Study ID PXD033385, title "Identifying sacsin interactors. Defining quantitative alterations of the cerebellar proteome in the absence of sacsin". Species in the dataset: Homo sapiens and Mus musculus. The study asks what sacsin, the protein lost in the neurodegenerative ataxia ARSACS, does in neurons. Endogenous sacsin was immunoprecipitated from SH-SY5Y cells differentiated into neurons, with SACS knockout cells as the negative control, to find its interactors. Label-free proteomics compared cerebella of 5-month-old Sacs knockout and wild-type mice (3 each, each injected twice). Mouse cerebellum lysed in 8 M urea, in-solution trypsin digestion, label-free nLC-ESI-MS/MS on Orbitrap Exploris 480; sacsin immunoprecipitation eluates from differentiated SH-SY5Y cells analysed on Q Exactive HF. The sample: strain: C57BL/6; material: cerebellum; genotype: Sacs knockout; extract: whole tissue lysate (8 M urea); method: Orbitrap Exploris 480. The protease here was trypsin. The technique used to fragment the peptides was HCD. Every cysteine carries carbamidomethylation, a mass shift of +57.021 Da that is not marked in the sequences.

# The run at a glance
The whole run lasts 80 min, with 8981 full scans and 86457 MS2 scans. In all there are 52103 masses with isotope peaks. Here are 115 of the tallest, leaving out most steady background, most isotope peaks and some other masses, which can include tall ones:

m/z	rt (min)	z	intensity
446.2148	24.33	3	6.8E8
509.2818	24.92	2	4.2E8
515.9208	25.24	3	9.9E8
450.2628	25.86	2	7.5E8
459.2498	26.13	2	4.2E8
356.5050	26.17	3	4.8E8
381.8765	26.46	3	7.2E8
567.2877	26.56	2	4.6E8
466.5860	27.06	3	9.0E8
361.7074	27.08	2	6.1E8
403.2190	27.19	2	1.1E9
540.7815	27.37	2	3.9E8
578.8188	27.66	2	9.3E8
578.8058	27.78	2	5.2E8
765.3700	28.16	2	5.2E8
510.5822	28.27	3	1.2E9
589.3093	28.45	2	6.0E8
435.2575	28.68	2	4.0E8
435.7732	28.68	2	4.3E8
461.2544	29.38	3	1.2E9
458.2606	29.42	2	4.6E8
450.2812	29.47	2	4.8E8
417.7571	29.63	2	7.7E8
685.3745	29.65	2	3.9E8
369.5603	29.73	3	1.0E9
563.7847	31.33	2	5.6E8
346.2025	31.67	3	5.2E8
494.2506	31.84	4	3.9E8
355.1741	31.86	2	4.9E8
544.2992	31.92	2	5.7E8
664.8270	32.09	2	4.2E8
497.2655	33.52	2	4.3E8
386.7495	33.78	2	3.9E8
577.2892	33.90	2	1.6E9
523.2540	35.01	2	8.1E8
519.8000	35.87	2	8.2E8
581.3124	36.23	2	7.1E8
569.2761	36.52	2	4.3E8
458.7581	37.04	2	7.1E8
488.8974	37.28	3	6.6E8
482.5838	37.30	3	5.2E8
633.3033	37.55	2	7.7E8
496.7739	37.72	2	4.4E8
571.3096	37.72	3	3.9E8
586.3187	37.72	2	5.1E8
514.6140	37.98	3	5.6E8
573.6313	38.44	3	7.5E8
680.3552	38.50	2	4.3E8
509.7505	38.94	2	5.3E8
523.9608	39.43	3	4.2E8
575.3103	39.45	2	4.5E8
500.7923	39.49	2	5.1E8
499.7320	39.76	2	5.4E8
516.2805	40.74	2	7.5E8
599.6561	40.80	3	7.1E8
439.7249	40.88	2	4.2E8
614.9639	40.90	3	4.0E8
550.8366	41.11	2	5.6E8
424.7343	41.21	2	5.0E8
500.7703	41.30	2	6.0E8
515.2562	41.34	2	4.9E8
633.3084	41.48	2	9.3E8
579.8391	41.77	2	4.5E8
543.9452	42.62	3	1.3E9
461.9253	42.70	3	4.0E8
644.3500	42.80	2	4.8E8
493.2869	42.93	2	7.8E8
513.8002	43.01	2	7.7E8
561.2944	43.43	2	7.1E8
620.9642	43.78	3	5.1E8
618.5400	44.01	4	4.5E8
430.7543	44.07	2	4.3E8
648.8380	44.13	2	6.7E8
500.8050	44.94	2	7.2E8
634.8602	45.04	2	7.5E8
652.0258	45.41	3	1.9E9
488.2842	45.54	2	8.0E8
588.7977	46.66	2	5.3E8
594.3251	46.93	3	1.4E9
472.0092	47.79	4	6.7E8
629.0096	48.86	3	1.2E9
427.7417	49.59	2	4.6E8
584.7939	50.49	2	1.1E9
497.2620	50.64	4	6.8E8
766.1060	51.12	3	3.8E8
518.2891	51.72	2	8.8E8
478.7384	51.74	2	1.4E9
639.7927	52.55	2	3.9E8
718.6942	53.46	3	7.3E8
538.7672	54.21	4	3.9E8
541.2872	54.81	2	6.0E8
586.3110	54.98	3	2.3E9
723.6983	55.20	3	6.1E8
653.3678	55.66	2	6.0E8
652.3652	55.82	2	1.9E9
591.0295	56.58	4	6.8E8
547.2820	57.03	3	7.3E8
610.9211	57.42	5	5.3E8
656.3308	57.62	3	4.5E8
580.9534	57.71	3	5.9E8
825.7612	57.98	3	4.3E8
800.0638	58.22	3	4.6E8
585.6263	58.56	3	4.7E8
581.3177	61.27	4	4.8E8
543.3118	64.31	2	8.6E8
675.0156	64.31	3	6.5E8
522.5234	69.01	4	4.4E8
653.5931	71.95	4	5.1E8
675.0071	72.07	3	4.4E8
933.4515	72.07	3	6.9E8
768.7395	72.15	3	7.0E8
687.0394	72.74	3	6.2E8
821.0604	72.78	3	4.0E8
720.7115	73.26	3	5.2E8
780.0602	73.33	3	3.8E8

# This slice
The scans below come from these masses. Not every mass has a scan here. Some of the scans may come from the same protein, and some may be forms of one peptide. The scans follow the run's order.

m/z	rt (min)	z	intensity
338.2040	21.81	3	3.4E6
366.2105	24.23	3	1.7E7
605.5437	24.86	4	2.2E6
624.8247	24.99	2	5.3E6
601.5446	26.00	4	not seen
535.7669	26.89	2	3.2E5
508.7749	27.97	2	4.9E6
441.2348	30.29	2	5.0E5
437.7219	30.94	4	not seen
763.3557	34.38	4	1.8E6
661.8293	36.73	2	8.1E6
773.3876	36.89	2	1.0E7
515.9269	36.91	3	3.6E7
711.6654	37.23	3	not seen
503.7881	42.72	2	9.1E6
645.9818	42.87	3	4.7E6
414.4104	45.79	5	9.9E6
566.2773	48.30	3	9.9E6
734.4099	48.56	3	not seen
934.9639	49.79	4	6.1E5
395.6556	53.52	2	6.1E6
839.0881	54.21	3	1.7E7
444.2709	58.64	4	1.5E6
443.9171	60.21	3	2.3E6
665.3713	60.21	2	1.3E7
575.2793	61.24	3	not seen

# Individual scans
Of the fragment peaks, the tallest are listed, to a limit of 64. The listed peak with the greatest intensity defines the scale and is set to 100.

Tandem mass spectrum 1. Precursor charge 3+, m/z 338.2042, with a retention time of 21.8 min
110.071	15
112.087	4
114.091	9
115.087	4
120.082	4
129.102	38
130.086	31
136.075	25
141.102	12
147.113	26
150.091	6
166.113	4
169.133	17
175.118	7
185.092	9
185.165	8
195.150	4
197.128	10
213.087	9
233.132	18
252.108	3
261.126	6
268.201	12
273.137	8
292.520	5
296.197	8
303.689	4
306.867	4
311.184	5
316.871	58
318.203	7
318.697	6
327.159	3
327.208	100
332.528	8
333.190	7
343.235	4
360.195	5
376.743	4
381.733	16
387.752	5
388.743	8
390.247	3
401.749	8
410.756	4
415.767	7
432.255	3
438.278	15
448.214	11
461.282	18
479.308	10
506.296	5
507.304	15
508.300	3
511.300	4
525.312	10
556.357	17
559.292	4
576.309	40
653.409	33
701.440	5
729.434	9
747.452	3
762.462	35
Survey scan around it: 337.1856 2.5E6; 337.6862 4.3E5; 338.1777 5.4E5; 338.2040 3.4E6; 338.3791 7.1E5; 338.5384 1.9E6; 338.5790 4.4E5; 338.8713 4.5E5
Rank 1: M(+15.99)LVPGRPVK
Reliability: very high, 98%
Could also be: nothing close
Protein: DmX-like protein 2 (Dmxl2, Q8BPN8)
Annotation: y1 147.113, y3 343.235, y5 556.357, y6 653.409, y6++ 327.208, y7++ 376.743, b2 261.126, b3 360.195, y1-H2O 129.102, y1-NH3 130.086, y6-NH3++ 318.697, b2-CH4SO 197.128, b3-CH4SO 296.197, a2 233.132, precursor-CH4SO+++ 316.871, precursor-NH3+++ 332.528, internal PGR 311.184, internal PGRPV 507.304, immonium R-NH3 112.087

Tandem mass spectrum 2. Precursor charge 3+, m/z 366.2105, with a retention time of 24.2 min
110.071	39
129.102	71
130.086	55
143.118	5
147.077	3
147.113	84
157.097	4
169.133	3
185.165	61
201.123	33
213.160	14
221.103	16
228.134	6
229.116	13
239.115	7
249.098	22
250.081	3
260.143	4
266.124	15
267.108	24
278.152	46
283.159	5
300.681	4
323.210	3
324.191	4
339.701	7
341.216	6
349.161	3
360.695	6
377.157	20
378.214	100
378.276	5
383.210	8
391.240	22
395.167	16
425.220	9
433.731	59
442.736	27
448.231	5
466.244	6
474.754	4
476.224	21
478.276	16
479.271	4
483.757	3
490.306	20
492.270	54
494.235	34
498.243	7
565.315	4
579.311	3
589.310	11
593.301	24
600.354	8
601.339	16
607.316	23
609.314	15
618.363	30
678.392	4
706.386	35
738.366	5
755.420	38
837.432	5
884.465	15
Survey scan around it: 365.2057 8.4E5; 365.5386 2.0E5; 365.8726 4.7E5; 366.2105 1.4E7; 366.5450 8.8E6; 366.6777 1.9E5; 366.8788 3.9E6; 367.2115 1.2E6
Rank 1: IVEHQVLMK
Reliability: very high, 99%
Could also be: nothing close
Protein: Calcium/calmodulin-dependent protein kinase type IV (Camk4, P08414)
Annotation: y1 147.113, y2 278.152, y3 391.240, y4 490.306, y5 618.363, y6 755.420, y6++ 378.214, y7 884.465, y7++ 442.736, y8++ 492.270, b2 213.160, b5 607.316, b6 706.386, y1-H2O 129.102, y1-NH3 130.086, y2-H2O 260.143, y5-NH3 601.339, y7-H2O++ 433.731, y8-NH3++ 483.757, b3-H2O 324.191, b5-H2O 589.310, a2 185.165, a6 678.392, internal VE-CO 201.123, internal QV 228.134, internal VE 229.116, internal EH-CO 239.115, internal EH-H2O 249.098, internal HQ 266.124, internal EH 267.108, internal QVL 341.216, internal EHQ-H2O 377.157, internal EHQ 395.167, internal HQVL 478.276, internal VEHQ 494.235, immonium H 110.071

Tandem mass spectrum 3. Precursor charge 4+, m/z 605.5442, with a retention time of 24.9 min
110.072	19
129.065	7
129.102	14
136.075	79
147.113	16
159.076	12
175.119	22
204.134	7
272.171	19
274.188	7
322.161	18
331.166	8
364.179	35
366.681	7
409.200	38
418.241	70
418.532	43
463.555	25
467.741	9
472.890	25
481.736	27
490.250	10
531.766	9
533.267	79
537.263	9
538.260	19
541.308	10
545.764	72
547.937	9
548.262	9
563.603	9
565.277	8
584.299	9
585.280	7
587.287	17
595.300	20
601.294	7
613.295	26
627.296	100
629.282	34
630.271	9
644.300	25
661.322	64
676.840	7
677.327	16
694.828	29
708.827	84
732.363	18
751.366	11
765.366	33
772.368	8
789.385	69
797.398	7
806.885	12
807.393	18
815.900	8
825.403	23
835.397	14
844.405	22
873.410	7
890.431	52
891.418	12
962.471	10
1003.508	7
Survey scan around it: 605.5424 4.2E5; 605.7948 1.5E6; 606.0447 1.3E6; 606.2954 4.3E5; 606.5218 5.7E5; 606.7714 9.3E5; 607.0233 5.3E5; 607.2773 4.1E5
Rank 1: RM(+15.99)TSHPVHQYYLTGAQDGSVR
Reliability: very high, 99%
Could also be: nothing close
Protein: DmX-like protein 2 (Dmxl2, Q8BPN8)
Annotation: y1 175.119, y2 274.188, y4 418.241, y5 533.267, y6 661.322, y6++ 331.166, y7 732.363, y7++ 366.681, y8 789.385, y9 890.431, y10 1003.508, y15+++ 565.277, b5 629.282, b7 825.403, b8 962.471, b8++ 481.736, b9++ 545.764, b9+++ 364.179, b10++ 627.296, b10+++ 418.532, b11++ 708.827, b11+++ 472.890, b12++ 765.366, b13++ 815.900, b14++ 844.405, y6-NH3 644.300, y6-H2O++ 322.161, y9-NH3 873.410, b7-H2O 807.393, b13-H2O++ 806.885, b14-H2O++ 835.397, precursor-NH3++++ 601.294, internal GA 129.065, internal TG 159.076, immonium H 110.072, immonium Y 136.075

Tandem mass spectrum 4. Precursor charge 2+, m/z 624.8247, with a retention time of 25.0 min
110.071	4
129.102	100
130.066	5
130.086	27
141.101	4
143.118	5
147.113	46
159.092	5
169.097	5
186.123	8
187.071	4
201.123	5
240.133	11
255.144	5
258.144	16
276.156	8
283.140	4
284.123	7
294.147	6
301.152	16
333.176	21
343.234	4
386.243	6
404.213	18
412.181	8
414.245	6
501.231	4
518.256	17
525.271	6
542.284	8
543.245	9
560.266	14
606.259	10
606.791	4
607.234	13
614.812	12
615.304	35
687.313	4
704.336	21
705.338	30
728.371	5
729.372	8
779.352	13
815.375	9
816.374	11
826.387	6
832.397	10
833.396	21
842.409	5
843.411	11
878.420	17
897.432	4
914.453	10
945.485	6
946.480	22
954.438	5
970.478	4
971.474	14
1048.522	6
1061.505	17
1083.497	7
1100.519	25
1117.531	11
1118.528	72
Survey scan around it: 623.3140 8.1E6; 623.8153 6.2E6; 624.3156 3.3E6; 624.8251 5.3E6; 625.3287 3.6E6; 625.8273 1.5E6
Rank 1: LSGIVSDQTNSK
Reliability: high, 90%
Could also be: nothing close
Protein: DmX-like protein 2 (Dmxl2, Q8BPN8)
Annotation: y1 147.113, y7 779.352, y8 878.420, y10 1048.522, b2 201.123, b3 258.144, y1-H2O 129.102, y1-NH3 130.086, y5-NH3 560.266, y11-NH3 1118.528, b3-H2O 240.133
Another precursor seems to contribute: KGDLQWNAGEK, 2+, precursor 623.31. Ions: b2 186.123, y2 276.156, b3 301.152, y3 333.176, y4 404.213, y5 518.256, y6 704.336, b6 728.371, y7 832.397, b7 842.409, b9 970.478, y10 1117.531

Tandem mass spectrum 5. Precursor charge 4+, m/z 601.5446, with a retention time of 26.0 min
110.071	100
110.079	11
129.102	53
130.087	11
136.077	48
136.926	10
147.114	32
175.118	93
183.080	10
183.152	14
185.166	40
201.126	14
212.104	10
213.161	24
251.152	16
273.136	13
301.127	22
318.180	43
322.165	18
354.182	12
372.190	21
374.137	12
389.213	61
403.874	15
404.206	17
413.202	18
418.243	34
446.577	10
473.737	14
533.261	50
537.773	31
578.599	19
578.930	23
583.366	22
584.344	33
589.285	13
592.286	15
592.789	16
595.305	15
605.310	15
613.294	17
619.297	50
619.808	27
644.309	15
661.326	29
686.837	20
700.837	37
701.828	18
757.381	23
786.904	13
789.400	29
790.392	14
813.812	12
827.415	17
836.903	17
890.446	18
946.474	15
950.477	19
Against scan 3, this peptide measures about 16.00 Da lighter. Recurring here: that scan's y1, y4, y5, y6, y8 and y9. Moved by the same mass, divided by the ion's charge: that scan's b5 to 613.294, b8 to 946.474, b8++ to 473.737, b9++ to 537.773, b10++ to 619.297.
Rank 1: RMTSHPVHQYYLTGAQDGSVR
Reliability: very high, 99%
Could also be: nothing close
Protein: DmX-like protein 2 (Dmxl2, Q8BPN8)
Annotation: y1 175.118, y4 418.243, y5 533.261, y6 661.326, y8 789.400, y9 890.446, b5 613.294, b8 946.474, b8++ 473.737, b9++ 537.773, b10++ 619.297, b10+++ 413.202, b11++ 700.837, b12++ 757.381, y6-NH3 644.309, y6-H2O++ 322.165, b14-H2O++ 827.415, immonium H 110.071, immonium Y 136.077

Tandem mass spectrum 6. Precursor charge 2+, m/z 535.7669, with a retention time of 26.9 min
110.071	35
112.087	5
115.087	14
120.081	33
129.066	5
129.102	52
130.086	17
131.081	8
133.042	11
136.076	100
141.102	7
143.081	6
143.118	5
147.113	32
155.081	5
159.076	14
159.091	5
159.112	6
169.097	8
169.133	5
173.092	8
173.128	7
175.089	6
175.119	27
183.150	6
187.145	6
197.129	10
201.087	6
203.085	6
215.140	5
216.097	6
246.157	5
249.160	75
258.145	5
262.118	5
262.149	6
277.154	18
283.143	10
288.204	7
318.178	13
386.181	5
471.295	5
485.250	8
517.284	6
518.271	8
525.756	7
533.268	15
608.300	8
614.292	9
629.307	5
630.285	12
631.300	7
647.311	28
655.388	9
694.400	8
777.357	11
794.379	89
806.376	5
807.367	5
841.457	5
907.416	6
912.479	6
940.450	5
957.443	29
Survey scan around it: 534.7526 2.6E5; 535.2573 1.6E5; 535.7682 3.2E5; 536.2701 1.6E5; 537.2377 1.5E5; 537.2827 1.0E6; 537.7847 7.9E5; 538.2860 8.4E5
Rank 1: LYFNSQGNK
Reliability: very high, 99%
Could also be: nothing close
Protein: DmX-like protein 2 (Dmxl2, Q8BPN8)
Annotation: y1 147.113, y3 318.178, y5 533.268, y6 647.311, y7 794.379, y8 957.443, b2 277.154, y1-H2O 129.102, y1-NH3 130.086, y6-NH3 630.285, y7-NH3 777.357, a2 249.160, internal SQ 216.097, internal FN 262.118, immonium F 120.081, immonium Y 136.076

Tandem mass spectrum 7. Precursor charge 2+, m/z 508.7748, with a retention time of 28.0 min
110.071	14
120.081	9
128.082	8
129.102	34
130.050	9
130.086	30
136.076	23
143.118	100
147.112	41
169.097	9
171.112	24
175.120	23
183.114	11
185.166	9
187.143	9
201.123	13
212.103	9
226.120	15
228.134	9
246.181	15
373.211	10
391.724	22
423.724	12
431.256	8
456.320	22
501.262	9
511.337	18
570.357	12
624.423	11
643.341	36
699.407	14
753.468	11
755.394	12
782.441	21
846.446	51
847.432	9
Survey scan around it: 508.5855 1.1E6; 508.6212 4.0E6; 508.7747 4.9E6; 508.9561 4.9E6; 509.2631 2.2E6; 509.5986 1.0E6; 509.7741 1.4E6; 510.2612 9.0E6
Rank 1: GIM(+15.99)ENPIVK
Reliability: very high, 99%
Could also be: nothing close
Protein: Protein PALS2 (Pals2, Q9JLB0)
Annotation: y1 147.112, y2 246.181, y4 456.320, y5 570.357, y6 699.407, y7 846.446, y7++ 423.724, b2 171.112, y1-H2O 129.102, y1-NH3 130.086, y7-CH4SO 782.441, y7-CH4SO++ 391.724, a2 143.118, internal NP 212.103

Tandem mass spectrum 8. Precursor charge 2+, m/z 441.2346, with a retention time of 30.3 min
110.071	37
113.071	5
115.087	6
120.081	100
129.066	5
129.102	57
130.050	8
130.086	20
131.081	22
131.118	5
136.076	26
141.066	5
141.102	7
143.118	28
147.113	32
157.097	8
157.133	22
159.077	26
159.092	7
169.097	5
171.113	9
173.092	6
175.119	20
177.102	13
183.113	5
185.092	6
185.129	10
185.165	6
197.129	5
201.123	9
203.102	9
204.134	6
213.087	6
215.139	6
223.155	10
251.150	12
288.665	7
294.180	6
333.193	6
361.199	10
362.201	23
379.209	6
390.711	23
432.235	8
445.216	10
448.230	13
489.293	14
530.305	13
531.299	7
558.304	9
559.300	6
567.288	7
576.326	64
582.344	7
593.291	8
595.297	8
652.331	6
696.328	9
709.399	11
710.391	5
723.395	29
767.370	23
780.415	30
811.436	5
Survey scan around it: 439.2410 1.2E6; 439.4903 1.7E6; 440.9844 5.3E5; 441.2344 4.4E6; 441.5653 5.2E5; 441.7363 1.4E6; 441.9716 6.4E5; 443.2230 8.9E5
Rank 1: TGFSWRK
Reliability: very high, 98%
Could also be: nothing close
Protein: DmX-like protein 2 (Dmxl2, Q8BPN8)
Annotation: y1 147.113, y3 489.293, y4 576.326, y4++ 288.665, y5 723.395, y5++ 362.201, y6 780.415, y6++ 390.711, b2 159.077, y1-H2O 129.102, y1-NH3 130.086, y4-NH3 559.300, b2-H2O 141.066, a2 131.081, precursor-H2O++ 432.235, immonium F 120.081, immonium W 159.092

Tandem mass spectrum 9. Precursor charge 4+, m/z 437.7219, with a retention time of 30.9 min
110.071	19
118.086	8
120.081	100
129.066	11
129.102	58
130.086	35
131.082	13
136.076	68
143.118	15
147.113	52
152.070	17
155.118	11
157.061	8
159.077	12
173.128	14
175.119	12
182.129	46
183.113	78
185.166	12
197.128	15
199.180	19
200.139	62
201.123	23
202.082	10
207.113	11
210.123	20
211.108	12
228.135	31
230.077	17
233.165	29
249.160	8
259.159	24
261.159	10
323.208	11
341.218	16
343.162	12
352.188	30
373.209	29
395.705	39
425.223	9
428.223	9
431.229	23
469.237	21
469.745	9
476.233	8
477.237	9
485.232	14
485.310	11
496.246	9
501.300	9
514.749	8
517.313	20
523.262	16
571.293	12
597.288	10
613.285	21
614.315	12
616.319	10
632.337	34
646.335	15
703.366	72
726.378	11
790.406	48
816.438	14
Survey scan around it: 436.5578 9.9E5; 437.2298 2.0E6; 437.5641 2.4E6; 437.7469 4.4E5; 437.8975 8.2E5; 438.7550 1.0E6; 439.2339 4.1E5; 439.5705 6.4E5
Rank 1: NLTSSSLNDISDKPEK
Reliability: very high, 99%
Could also be: nothing close
Protein: Electrogenic sodium bicarbonate cotransporter 1 (Slc4a4, O88343)
Annotation: y1 147.113, y3 373.209, y4 501.300, y5 616.319, y6++ 352.188, y7 816.438, y9++ 523.262, b2 228.135, b7 703.366, y1-H2O 129.102, y1-NH3 130.086, y9-NH3++ 514.749, y10-NH3++ 571.293, y11-H2O++ 614.315, b2-H2O 210.123, b2-NH3 211.108, b5-H2O 485.232, a2 200.139, internal LND 343.162

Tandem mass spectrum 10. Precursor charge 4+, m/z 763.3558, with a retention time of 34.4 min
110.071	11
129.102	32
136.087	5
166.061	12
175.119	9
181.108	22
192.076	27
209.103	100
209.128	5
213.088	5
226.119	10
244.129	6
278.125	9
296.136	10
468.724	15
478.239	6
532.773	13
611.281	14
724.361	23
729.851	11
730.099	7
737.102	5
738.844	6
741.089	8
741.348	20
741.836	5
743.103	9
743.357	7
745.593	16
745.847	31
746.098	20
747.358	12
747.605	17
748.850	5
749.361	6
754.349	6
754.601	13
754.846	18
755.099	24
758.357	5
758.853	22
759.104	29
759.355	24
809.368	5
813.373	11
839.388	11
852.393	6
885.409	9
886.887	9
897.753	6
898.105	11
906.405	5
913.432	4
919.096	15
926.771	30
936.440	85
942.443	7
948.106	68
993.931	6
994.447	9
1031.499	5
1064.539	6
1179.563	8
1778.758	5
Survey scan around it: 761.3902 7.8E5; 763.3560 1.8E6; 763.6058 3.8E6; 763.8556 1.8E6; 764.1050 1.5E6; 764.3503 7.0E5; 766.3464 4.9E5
Rank 1: AHSTVETERLDQEEM(+15.99)VDKPDIGSYER
Reliability: very high, 99%
Could also be: nothing close
Protein: DmX-like protein 2 (Dmxl2, Q8BPN8)
Annotation: y1 175.119, y5 611.281, y6 724.361, y7 839.388, y8 936.440, y8++ 468.724, y9 1064.539, y9++ 532.773, y10 1179.563, y15++ 906.405, y20+++ 809.368, y21+++ 852.393, y22+++ 885.409, y23+++ 919.096, y24+++ 948.106, y25++++ 745.593, b2 209.103, b3 296.136, b13++ 748.850, b14++ 813.373, b15++ 886.887, b17++ 993.931, b3-H2O 278.125, b5-H2O 478.239, a2 181.108, precursor-CH4SO++++ 747.358, precursor-H2O++++ 758.853, precursor-NH3++++ 759.104, internal PD 213.088, internal DK 244.129, immonium H 110.071, y25++++ 13C 745.847, y25++++ 13C2 746.098, precursor-CH4SO++++ 13C 747.605, precursor-NH3++++ 13C 759.355

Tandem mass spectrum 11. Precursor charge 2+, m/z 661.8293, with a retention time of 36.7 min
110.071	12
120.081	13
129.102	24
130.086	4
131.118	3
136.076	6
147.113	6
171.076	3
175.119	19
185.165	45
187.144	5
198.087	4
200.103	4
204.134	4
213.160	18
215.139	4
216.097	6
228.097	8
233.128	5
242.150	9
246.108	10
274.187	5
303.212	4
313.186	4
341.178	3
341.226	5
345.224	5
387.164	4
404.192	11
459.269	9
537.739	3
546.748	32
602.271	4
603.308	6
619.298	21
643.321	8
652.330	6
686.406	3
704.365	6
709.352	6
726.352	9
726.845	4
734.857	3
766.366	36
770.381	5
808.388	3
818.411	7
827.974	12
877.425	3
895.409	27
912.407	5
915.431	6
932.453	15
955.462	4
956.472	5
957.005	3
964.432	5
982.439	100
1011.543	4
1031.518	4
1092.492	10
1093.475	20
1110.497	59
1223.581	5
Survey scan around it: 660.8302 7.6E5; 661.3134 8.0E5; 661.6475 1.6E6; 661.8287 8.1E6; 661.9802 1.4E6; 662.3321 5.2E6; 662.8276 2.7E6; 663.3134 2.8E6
Rank 1: VLQSEFCNAVR
Reliability: very high, 99%
Could also be: nothing close
Protein: Protein lin-7 homolog C (Lin7c, O88952)
Annotation: y1 175.119, y2 274.187, y3 345.224, y4 459.269, y5 619.298, y6 766.366, y7 895.409, y8 982.439, y9 1110.497, y10 1223.581, b2 213.160, b6 704.365, y5-NH3 602.271, y8-H2O 964.432, y9-H2O 1092.492, y9-NH3 1093.475, y9-H2O++ 546.748, a2 185.165, internal QS-H2O 198.087, internal QS 216.097, internal LQ 242.150, immonium F 120.081

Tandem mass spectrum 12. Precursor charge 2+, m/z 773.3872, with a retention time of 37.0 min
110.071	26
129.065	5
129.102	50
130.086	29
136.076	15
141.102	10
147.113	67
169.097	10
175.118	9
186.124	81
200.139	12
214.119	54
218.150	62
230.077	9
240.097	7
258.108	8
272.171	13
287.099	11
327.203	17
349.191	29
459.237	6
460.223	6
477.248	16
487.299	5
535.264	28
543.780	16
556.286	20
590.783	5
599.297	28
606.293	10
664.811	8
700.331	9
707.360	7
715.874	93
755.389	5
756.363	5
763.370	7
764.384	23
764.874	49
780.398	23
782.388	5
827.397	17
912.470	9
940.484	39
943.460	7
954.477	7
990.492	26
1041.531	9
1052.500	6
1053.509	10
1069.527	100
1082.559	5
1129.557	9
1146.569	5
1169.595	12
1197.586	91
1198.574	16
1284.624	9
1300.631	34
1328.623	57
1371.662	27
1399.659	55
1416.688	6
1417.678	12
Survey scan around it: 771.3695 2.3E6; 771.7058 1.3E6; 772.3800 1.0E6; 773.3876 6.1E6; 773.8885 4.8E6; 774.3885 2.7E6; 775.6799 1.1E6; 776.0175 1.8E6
Rank 1: DNGIRPSSLEQMAK
Reliability: very high, 99%
Could also be: nothing close
Protein: Trifunctional enzyme subunit beta, mitochondrial (Hadhb, Q99JY0)
Annotation: y1 147.113, y2 218.150, y3 349.191, y4 477.248, y5 606.293, y9 990.492, y13++ 715.874, b2 230.077, b3 287.099, b5 556.286, b8 827.397, b9 940.484, b10 1069.527, b10++ 535.264, b11 1197.586, b11++ 599.297, b12 1328.623, b12++ 664.811, b13 1399.659, b13++ 700.331, y1-H2O 129.102, y1-NH3 130.086, y2-H2O 200.139, y4-H2O 459.237, y4-NH3 460.223, y10-NH3 1129.557, y13-NH3++ 707.360, b10-NH3 1052.500, b11-NH3++ 590.783, a10 1041.531, a11 1169.595, a12 1300.631, a13 1371.662, precursor-H2O++ 764.384, precursor-NH3++ 764.874, internal EQ-H2O 240.097, internal EQ 258.108

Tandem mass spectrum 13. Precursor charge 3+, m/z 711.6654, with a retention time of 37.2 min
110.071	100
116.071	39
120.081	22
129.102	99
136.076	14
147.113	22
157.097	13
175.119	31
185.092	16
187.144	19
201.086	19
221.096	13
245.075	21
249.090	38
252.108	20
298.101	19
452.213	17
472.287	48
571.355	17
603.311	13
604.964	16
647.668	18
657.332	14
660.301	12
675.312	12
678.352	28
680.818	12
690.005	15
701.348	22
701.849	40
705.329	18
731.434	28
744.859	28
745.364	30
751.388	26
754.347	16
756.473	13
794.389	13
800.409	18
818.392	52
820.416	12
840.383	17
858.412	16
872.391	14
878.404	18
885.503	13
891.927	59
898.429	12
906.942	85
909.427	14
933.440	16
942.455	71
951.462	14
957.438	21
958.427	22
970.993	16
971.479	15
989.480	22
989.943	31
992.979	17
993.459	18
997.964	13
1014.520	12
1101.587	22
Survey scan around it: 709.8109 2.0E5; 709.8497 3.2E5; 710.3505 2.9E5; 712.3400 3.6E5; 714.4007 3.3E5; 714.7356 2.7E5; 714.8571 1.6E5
Rank 1: M(+15.99)TTFFSHNFNEDRWRK via the M+1 peak
Reliability: high, 90%
Could also be: nothing close
Protein: DmX-like protein 2 (Dmxl2, Q8BPN8)
Annotation: y1 147.113, y10++ 701.348, y11++ 744.859, y12++ 818.392, y13++ 891.927, y14++ 942.455, y15++ 992.979, b2 249.090, y1-H2O 129.102, y14-H2O++ 933.440, b2-CH4SO 185.092, a2 221.096, precursor-H2O+++ 705.329, immonium H 110.071, immonium F 120.081, y10++ 13C 701.849, y11++ 13C 745.364

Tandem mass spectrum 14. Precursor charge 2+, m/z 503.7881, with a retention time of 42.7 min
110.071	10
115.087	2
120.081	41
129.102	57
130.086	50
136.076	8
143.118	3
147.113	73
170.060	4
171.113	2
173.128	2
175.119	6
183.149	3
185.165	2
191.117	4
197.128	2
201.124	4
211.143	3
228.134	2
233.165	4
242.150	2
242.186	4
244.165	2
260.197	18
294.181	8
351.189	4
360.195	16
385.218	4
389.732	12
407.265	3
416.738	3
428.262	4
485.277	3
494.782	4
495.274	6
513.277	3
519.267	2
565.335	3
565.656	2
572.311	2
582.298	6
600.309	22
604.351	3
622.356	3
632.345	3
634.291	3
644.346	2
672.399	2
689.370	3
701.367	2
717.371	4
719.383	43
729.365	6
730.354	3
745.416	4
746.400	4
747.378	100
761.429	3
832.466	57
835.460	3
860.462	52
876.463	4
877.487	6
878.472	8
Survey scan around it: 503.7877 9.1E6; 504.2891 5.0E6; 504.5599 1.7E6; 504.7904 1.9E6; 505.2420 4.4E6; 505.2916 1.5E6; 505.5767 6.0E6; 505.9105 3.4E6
Rank 1: LDRGASFLK
Reliability: very high, 99%
Could also be: nothing close
Protein: Electrogenic sodium bicarbonate cotransporter 1 (Slc4a4, O88343)
Annotation: y1 147.113, y2 260.197, y3 407.265, y5 565.335, y6 622.356, y7++ 389.732, b3 385.218, b5 513.277, b6 600.309, b7 747.378, b8 860.462, y1-H2O 129.102, y1-NH3 130.086, y2-H2O 242.186, y6-H2O 604.351, y7-NH3 761.429, y8-NH3 876.463, b6-H2O 582.298, b7-H2O 729.365, b7-NH3 730.354, a2 201.124, a6 572.311, a7 719.383, a8 832.466, precursor-H2O++ 494.782, precursor-NH3++ 495.274, immonium F 120.081

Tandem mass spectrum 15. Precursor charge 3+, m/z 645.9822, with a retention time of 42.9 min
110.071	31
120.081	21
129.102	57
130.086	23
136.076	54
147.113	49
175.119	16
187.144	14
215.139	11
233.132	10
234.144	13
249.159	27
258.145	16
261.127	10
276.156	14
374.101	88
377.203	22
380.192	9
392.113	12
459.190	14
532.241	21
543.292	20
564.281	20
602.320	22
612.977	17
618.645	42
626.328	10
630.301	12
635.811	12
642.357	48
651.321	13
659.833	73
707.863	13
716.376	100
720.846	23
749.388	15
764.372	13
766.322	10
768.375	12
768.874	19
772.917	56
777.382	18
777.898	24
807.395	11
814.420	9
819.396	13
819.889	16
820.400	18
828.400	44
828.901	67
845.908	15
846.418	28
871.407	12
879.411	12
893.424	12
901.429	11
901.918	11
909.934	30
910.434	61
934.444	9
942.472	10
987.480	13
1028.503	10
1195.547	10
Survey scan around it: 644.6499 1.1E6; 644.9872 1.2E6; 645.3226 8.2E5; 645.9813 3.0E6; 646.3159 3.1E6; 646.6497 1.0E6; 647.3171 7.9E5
Rank 1: EDM(+15.99)IIDRINENSITEK
Reliability: low, 50%
Could also be: EDM(+15.99)LIDRINENSITEK - low, 50%
The I/L forms fit the peaks equally well.
Protein: Sodium channel protein type 1 subunit alpha (Scn1a, A2APX8)
Annotation for the first candidate: y1 147.113, y2 276.156, y3 377.203, y7 820.400, y8 934.444, y10++ 602.320, y11++ 659.833, y12++ 716.376, y13++ 772.917, b3 392.113, y1-H2O 129.102, y1-NH3 130.086, y2-H2O 258.145, y11-NH3++ 651.321, y12-NH3++ 707.863, b3-H2O 374.101

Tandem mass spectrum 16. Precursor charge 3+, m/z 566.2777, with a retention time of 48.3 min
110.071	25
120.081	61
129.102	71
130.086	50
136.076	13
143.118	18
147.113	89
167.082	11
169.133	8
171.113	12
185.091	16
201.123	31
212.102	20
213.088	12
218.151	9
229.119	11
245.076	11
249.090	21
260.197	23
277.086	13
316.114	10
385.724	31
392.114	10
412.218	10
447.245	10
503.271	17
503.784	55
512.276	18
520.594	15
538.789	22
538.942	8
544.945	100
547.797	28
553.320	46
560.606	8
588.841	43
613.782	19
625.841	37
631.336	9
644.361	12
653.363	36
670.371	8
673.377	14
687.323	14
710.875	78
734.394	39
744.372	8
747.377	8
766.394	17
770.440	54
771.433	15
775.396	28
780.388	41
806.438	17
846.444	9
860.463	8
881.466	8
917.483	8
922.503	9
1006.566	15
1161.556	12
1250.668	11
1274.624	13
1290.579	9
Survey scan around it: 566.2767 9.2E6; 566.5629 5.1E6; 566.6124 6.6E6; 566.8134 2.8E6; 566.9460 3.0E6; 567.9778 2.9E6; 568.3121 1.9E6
Rank 1: M(+15.99)EDEAVLDRGASFLK
Reliability: very high, 99%
Could also be: nothing close
Protein: Electrogenic sodium bicarbonate cotransporter 1 (Slc4a4, O88343)
Annotation: y1 147.113, y2 260.197, y8++ 447.245, y9 1006.566, y9++ 503.784, y10++ 553.320, y11++ 588.841, y12++ 653.363, y13++ 710.875, y14++ 775.396, b2 277.086, b3 392.114, y1-H2O 129.102, y1-NH3 130.086, y12-H2O++ 644.361, y14-H2O++ 766.394, b2-CH4SO 213.088, a2 249.090, precursor-CH4SO+++ 544.945, precursor-NH3+++ 560.606, internal AV-CO 143.118, internal AV 171.113, internal LD-CO 201.123, internal LD 229.119, internal ED 245.076, internal DEA 316.114, immonium F 120.081

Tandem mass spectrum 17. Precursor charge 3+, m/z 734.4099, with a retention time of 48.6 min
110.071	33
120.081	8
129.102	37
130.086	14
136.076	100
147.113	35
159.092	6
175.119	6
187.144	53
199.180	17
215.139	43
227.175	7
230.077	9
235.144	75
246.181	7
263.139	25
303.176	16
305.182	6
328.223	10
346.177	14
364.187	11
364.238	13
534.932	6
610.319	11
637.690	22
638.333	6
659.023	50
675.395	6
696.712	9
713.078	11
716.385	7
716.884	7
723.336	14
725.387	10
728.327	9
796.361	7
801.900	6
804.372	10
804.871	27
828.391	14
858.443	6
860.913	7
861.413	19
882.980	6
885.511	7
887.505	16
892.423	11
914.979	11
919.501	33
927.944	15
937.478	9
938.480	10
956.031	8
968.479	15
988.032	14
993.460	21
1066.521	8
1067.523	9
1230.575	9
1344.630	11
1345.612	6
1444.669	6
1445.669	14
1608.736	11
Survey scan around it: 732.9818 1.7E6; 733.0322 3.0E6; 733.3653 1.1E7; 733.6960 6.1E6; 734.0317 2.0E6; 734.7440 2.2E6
Rank 1: ILHGGM(+15.99)IDRQGLLHVGDIIK
Reliability: low, 60%
Could also be: nothing close
Protein: Protein PALS2 (Pals2, Q9JLB0), if the peptide is right
Annotation: y1 147.113, y3++ 187.144, y17++ 919.501, y18++ 988.032, y18+++ 659.023, b2 227.175, b3 364.238, b17++ 914.979, y1-H2O 129.102, y1-NH3 130.086, y17-CH4SO++ 887.505, y18-CH4SO++ 956.031, a2 199.180, precursor-CH4SO+++ 713.078, immonium H 110.071
Another precursor seems to contribute: YVTLIYTNYENGKNDYVK, 3+, precursor 733.03. Ions: y2 246.181, b2 263.139, b3 364.187, y8 937.478, y9 1066.521, y12 1444.669

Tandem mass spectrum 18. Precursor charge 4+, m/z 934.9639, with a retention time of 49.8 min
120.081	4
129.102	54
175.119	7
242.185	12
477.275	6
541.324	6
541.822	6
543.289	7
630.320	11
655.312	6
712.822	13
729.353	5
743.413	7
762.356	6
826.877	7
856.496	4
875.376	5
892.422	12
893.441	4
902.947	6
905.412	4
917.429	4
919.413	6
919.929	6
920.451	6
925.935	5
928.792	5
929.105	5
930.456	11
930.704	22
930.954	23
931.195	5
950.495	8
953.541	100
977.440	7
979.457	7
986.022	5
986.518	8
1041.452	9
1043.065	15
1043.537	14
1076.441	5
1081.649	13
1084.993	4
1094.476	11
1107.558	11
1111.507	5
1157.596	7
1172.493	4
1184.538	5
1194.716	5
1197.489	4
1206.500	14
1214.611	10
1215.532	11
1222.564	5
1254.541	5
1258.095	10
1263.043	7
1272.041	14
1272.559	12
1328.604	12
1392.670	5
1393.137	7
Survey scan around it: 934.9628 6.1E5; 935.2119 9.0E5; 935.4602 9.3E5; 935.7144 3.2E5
Rank 1: ERISENYSDKSDVENADESSSSILKPLISPAAER
Reliability: high, 90%
Could also be: nothing close
Protein: Electrogenic sodium bicarbonate cotransporter 1 (Slc4a4, O88343)
Annotation: y1 175.119, y5 543.289, y6 630.320, y7 743.413, y8 856.496, y9 953.541, y9++ 477.275, y10 1081.649, y10++ 541.324, y11 1194.716, y18++ 950.495, y19++ 986.022, y20++ 1043.065, y21++ 1107.558, y23++ 1214.611, b6 729.353, b7 892.422, b8 979.457, b9 1094.476, b10 1222.564, b11++ 655.312, b12++ 712.822, b13++ 762.356, b14++ 826.877, b16++ 919.413, b18++ 1041.452, b22++ 1215.532, b23++ 1272.041, b24++ 1328.604, b25++ 1392.670, b7-NH3 875.376, b19-NH3++ 1076.441, b22-H2O++ 1206.500, b23-H2O++ 1263.043, precursor-H2O++++ 930.456, precursor-NH3++++ 930.704, internal LK 242.185, y10++ 13C 541.822, precursor-NH3++++ 13C 930.954, y19++ 13C 986.518

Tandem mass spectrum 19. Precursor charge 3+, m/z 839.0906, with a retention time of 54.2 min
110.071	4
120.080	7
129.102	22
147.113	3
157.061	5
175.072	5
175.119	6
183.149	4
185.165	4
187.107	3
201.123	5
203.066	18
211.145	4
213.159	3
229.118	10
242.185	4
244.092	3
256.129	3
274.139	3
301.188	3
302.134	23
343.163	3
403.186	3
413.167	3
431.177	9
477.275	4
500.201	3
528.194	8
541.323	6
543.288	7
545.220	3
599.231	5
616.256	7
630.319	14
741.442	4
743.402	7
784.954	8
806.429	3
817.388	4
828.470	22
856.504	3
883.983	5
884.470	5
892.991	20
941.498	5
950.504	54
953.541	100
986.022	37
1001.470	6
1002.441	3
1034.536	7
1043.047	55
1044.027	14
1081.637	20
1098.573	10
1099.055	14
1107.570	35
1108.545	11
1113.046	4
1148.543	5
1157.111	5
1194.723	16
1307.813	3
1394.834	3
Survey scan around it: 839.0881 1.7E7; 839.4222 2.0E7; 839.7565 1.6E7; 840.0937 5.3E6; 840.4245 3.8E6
Relative to scan 18, the neutral mass is about 1221.58 Da lighter. Recurring here: that scan's y9++, y10, y10++, y11, y18++, y19++, y20++ and y21++.
Rank 1: SDVENADESSSSILKPLISPAAER
Reliability: very high, 99%
Could also be: nothing close
Protein: Electrogenic sodium bicarbonate cotransporter 1 (Slc4a4, O88343)
Annotation: y1 175.119, y5 543.288, y6 630.319, y7 743.402, y9 953.541, y9++ 477.275, y10 1081.637, y10++ 541.323, y11 1194.723, y12 1307.813, y13 1394.834, y14++ 741.442, y15++ 784.954, y16++ 828.470, y17++ 892.991, y18++ 950.504, y19++ 986.022, y20++ 1043.047, y21++ 1107.570, y22++ 1157.111, b2 203.066, b3 302.134, b4 431.177, b5 545.220, b6 616.256, y17-H2O++ 883.983, y17-NH3++ 884.470, y18-H2O++ 941.498, y20-NH3++ 1034.536, y21-NH3++ 1099.055, b4-H2O 413.167, b5-NH3 528.194, b6-NH3 599.231, a2 175.072, a3 274.139, internal PL-CO 183.149, internal SI 201.123, internal PL 211.145, internal VE 229.118, internal LK 242.185, internal EN 244.092, internal SPA 256.129, internal VEN 343.163

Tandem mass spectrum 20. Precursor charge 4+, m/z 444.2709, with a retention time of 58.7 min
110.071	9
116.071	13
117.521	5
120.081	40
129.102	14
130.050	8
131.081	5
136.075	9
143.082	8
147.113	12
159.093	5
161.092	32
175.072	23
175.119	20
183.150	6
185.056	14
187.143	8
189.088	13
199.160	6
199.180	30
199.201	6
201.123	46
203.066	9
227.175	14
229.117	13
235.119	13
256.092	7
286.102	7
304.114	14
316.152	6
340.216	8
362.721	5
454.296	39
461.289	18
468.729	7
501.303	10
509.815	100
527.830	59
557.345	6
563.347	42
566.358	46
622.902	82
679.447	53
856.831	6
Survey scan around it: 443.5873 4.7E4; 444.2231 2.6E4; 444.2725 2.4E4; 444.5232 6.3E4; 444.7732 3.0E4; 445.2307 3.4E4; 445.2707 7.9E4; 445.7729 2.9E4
Rank 1: TSDIIILPHIILNRR
Reliability: very high, 99%
Could also be: nothing close
Protein: Metal transporter CNNM2 (Cnnm2, Q3TWN3)
Annotation: y1 175.119, y7++ 461.289, y8++ 509.815, y8+++ 340.216, y9++ 566.358, y10++ 622.902, y11++ 679.447, b2 189.088, b3 304.114, y8-NH3++ 501.303, b3-H2O 286.102, a2 161.092, internal SD-CO 175.072, internal SD-H2O 185.056, internal II-CO 199.180, internal DI-CO 201.123, internal SD 203.066, internal II 227.175, internal DI 229.117, internal PH 235.119, internal SDI 316.152, immonium H 110.071

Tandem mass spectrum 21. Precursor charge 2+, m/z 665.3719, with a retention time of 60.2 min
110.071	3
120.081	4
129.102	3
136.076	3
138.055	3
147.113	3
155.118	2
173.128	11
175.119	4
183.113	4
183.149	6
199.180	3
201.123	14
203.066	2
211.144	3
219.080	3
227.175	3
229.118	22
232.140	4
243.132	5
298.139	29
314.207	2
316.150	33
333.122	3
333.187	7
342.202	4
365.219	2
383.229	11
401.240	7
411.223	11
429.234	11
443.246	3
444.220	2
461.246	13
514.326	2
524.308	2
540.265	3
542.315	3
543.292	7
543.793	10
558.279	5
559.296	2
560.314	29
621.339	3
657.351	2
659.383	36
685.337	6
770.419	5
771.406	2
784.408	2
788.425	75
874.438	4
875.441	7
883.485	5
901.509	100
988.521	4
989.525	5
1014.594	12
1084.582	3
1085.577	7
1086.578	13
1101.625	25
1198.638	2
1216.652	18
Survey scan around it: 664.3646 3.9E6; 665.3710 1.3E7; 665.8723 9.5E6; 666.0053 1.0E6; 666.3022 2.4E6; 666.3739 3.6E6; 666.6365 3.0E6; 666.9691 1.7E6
Rank 1: IDSILEVVQTGR
Reliability: very high, 99%
Could also be: nothing close
Protein: Protein PALS2 (Pals2, Q9JLB0)
Annotation: y1 175.119, y2 232.140, y3 333.187, y4 461.246, y5 560.314, y6 659.383, y7 788.425, y8 901.509, y9 1014.594, y10 1101.625, y11 1216.652, b2 229.118, b3 316.150, b4 429.234, b5 542.315, y4-NH3 444.220, y5-NH3 543.292, y7-NH3 771.406, y11-H2O 1198.638, b3-H2O 298.139, b4-H2O 411.223, b5-H2O 524.308, a2 201.123, a4 401.240, a5 514.326, internal IL-CO 199.180, internal DS 203.066, internal IL 227.175, internal LE 243.132, internal SIL 314.207, internal LEV 342.202, internal SILE 443.246

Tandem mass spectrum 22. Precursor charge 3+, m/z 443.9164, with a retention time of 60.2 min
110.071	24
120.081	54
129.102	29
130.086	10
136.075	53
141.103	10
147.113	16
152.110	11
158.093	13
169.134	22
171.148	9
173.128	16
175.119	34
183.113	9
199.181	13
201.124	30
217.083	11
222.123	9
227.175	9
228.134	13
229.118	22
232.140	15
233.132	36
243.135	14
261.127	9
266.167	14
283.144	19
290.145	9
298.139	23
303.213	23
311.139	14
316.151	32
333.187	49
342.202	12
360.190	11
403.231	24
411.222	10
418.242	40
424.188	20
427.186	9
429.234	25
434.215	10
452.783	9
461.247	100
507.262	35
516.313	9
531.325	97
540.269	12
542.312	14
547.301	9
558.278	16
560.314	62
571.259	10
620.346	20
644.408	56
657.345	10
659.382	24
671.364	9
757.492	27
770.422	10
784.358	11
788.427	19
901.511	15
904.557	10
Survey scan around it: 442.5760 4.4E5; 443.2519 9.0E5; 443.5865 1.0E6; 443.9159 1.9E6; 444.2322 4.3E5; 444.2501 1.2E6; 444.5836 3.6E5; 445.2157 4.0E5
Same neutral mass as scan 21, in a different charge state and at about the same time. Shared peaks include that scan's y1, y2, y3, y4, y5, y6, y7 and y8.
Rank 1: IDSILEVVQTGR
Reliability: very high, 99%
Could also be: nothing close
Protein: Protein PALS2 (Pals2, Q9JLB0)
Annotation: y1 175.119, y2 232.140, y3 333.187, y4 461.247, y5 560.314, y6 659.382, y7 788.427, y8 901.511, b2 229.118, b3 316.151, b4 429.234, b5 542.312, b6 671.364, b7 770.422, y1-NH3 158.093, y4-H2O++ 222.123, b3-H2O 298.139, b4-H2O 411.222, a2 201.124, internal LEV 342.202
Another precursor seems to contribute: M(+15.99)IYFLLLDRK, 3+, precursor 443.25. Ions: y1 147.113, b2 261.127, y2 303.213, y3 418.242, b3 424.188, y4 531.325, b4 571.259, y5 644.408, y6 757.492, y7 904.557

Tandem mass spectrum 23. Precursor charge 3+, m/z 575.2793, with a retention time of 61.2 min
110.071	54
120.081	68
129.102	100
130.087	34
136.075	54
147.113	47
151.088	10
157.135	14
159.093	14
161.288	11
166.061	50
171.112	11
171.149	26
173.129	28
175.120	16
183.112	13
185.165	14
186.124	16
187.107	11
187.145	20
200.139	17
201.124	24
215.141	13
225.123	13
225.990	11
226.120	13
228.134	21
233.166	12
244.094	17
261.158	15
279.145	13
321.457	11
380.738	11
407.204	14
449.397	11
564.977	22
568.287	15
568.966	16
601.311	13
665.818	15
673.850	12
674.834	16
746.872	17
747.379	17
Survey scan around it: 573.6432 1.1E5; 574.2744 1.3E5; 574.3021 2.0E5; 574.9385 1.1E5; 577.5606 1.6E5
Rank 1: no reliable match

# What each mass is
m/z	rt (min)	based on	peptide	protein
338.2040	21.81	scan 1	M(+15.99)LVPGRPVK	Dmxl2
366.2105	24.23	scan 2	IVEHQVLMK	Camk4
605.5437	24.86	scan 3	RM(+15.99)TSHPVHQYYLTGAQDGSVR	Dmxl2
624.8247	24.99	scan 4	LSGIVSDQTNSK	Dmxl2
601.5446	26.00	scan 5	RMTSHPVHQYYLTGAQDGSVR	Dmxl2
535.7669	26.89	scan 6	LYFNSQGNK	Dmxl2
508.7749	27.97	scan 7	GIM(+15.99)ENPIVK	Pals2
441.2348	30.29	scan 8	TGFSWRK	Dmxl2
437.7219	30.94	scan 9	NLTSSSLNDISDKPEK	Slc4a4
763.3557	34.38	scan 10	AHSTVETERLDQEEM(+15.99)VDKPDIGSYER	Dmxl2
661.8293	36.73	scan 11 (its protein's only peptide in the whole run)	VLQSEFCNAVR	Lin7c (rests on one peptide)
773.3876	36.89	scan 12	DNGIRPSSLEQMAK	Hadhb
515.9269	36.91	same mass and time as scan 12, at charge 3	DNGIRPSSLEQMAK	Hadhb
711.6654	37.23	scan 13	M(+15.99)TTFFSHNFNEDRWRK via the M+1 peak	Dmxl2
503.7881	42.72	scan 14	LDRGASFLK	Slc4a4
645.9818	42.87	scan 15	EDM(+15.99)IIDRINENSITEK (I or L uncertain)	Scn1a
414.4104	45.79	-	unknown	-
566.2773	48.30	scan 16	M(+15.99)EDEAVLDRGASFLK	Slc4a4
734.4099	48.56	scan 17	ILHGGM(+15.99)IDRQGLLHVGDIIK (uncertain)	Pals2, if the peptide is right
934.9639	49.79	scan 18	ERISENYSDKSDVENADESSSSILKPLISPAAER	Slc4a4
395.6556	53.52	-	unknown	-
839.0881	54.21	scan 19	SDVENADESSSSILKPLISPAAER	Slc4a4
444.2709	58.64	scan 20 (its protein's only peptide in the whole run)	TSDIIILPHIILNRR	Cnnm2 (rests on one peptide)
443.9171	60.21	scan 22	IDSILEVVQTGR	Pals2
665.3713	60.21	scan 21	IDSILEVVQTGR	Pals2
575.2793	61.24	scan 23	unknown	-

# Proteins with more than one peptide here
- Scans 1, 3, 4, 5, 6, 8, 10 and 13: 7 peptides of DmX-like protein 2 (Dmxl2, Q8BPN8). These scans cover residues 236-242, 1198-1209, 1690-1705, 2096-2121, 2418-2426, 2764-2784 and 2808-2816 of its 3032 residues.
- Scans 7, 21 and 22: 2 peptides of Protein PALS2 (Pals2, Q9JLB0). These scans cover residues 27-35 and 432-443 of its 553 residues. Scan 17 may belong here too.
- Scans 9, 14, 16, 18 and 19: 5 peptides of Electrogenic sodium bicarbonate cotransporter 1 (Slc4a4, O88343). These scans cover residues 1-15, 58-91 and 252-267 of its 1079 residues.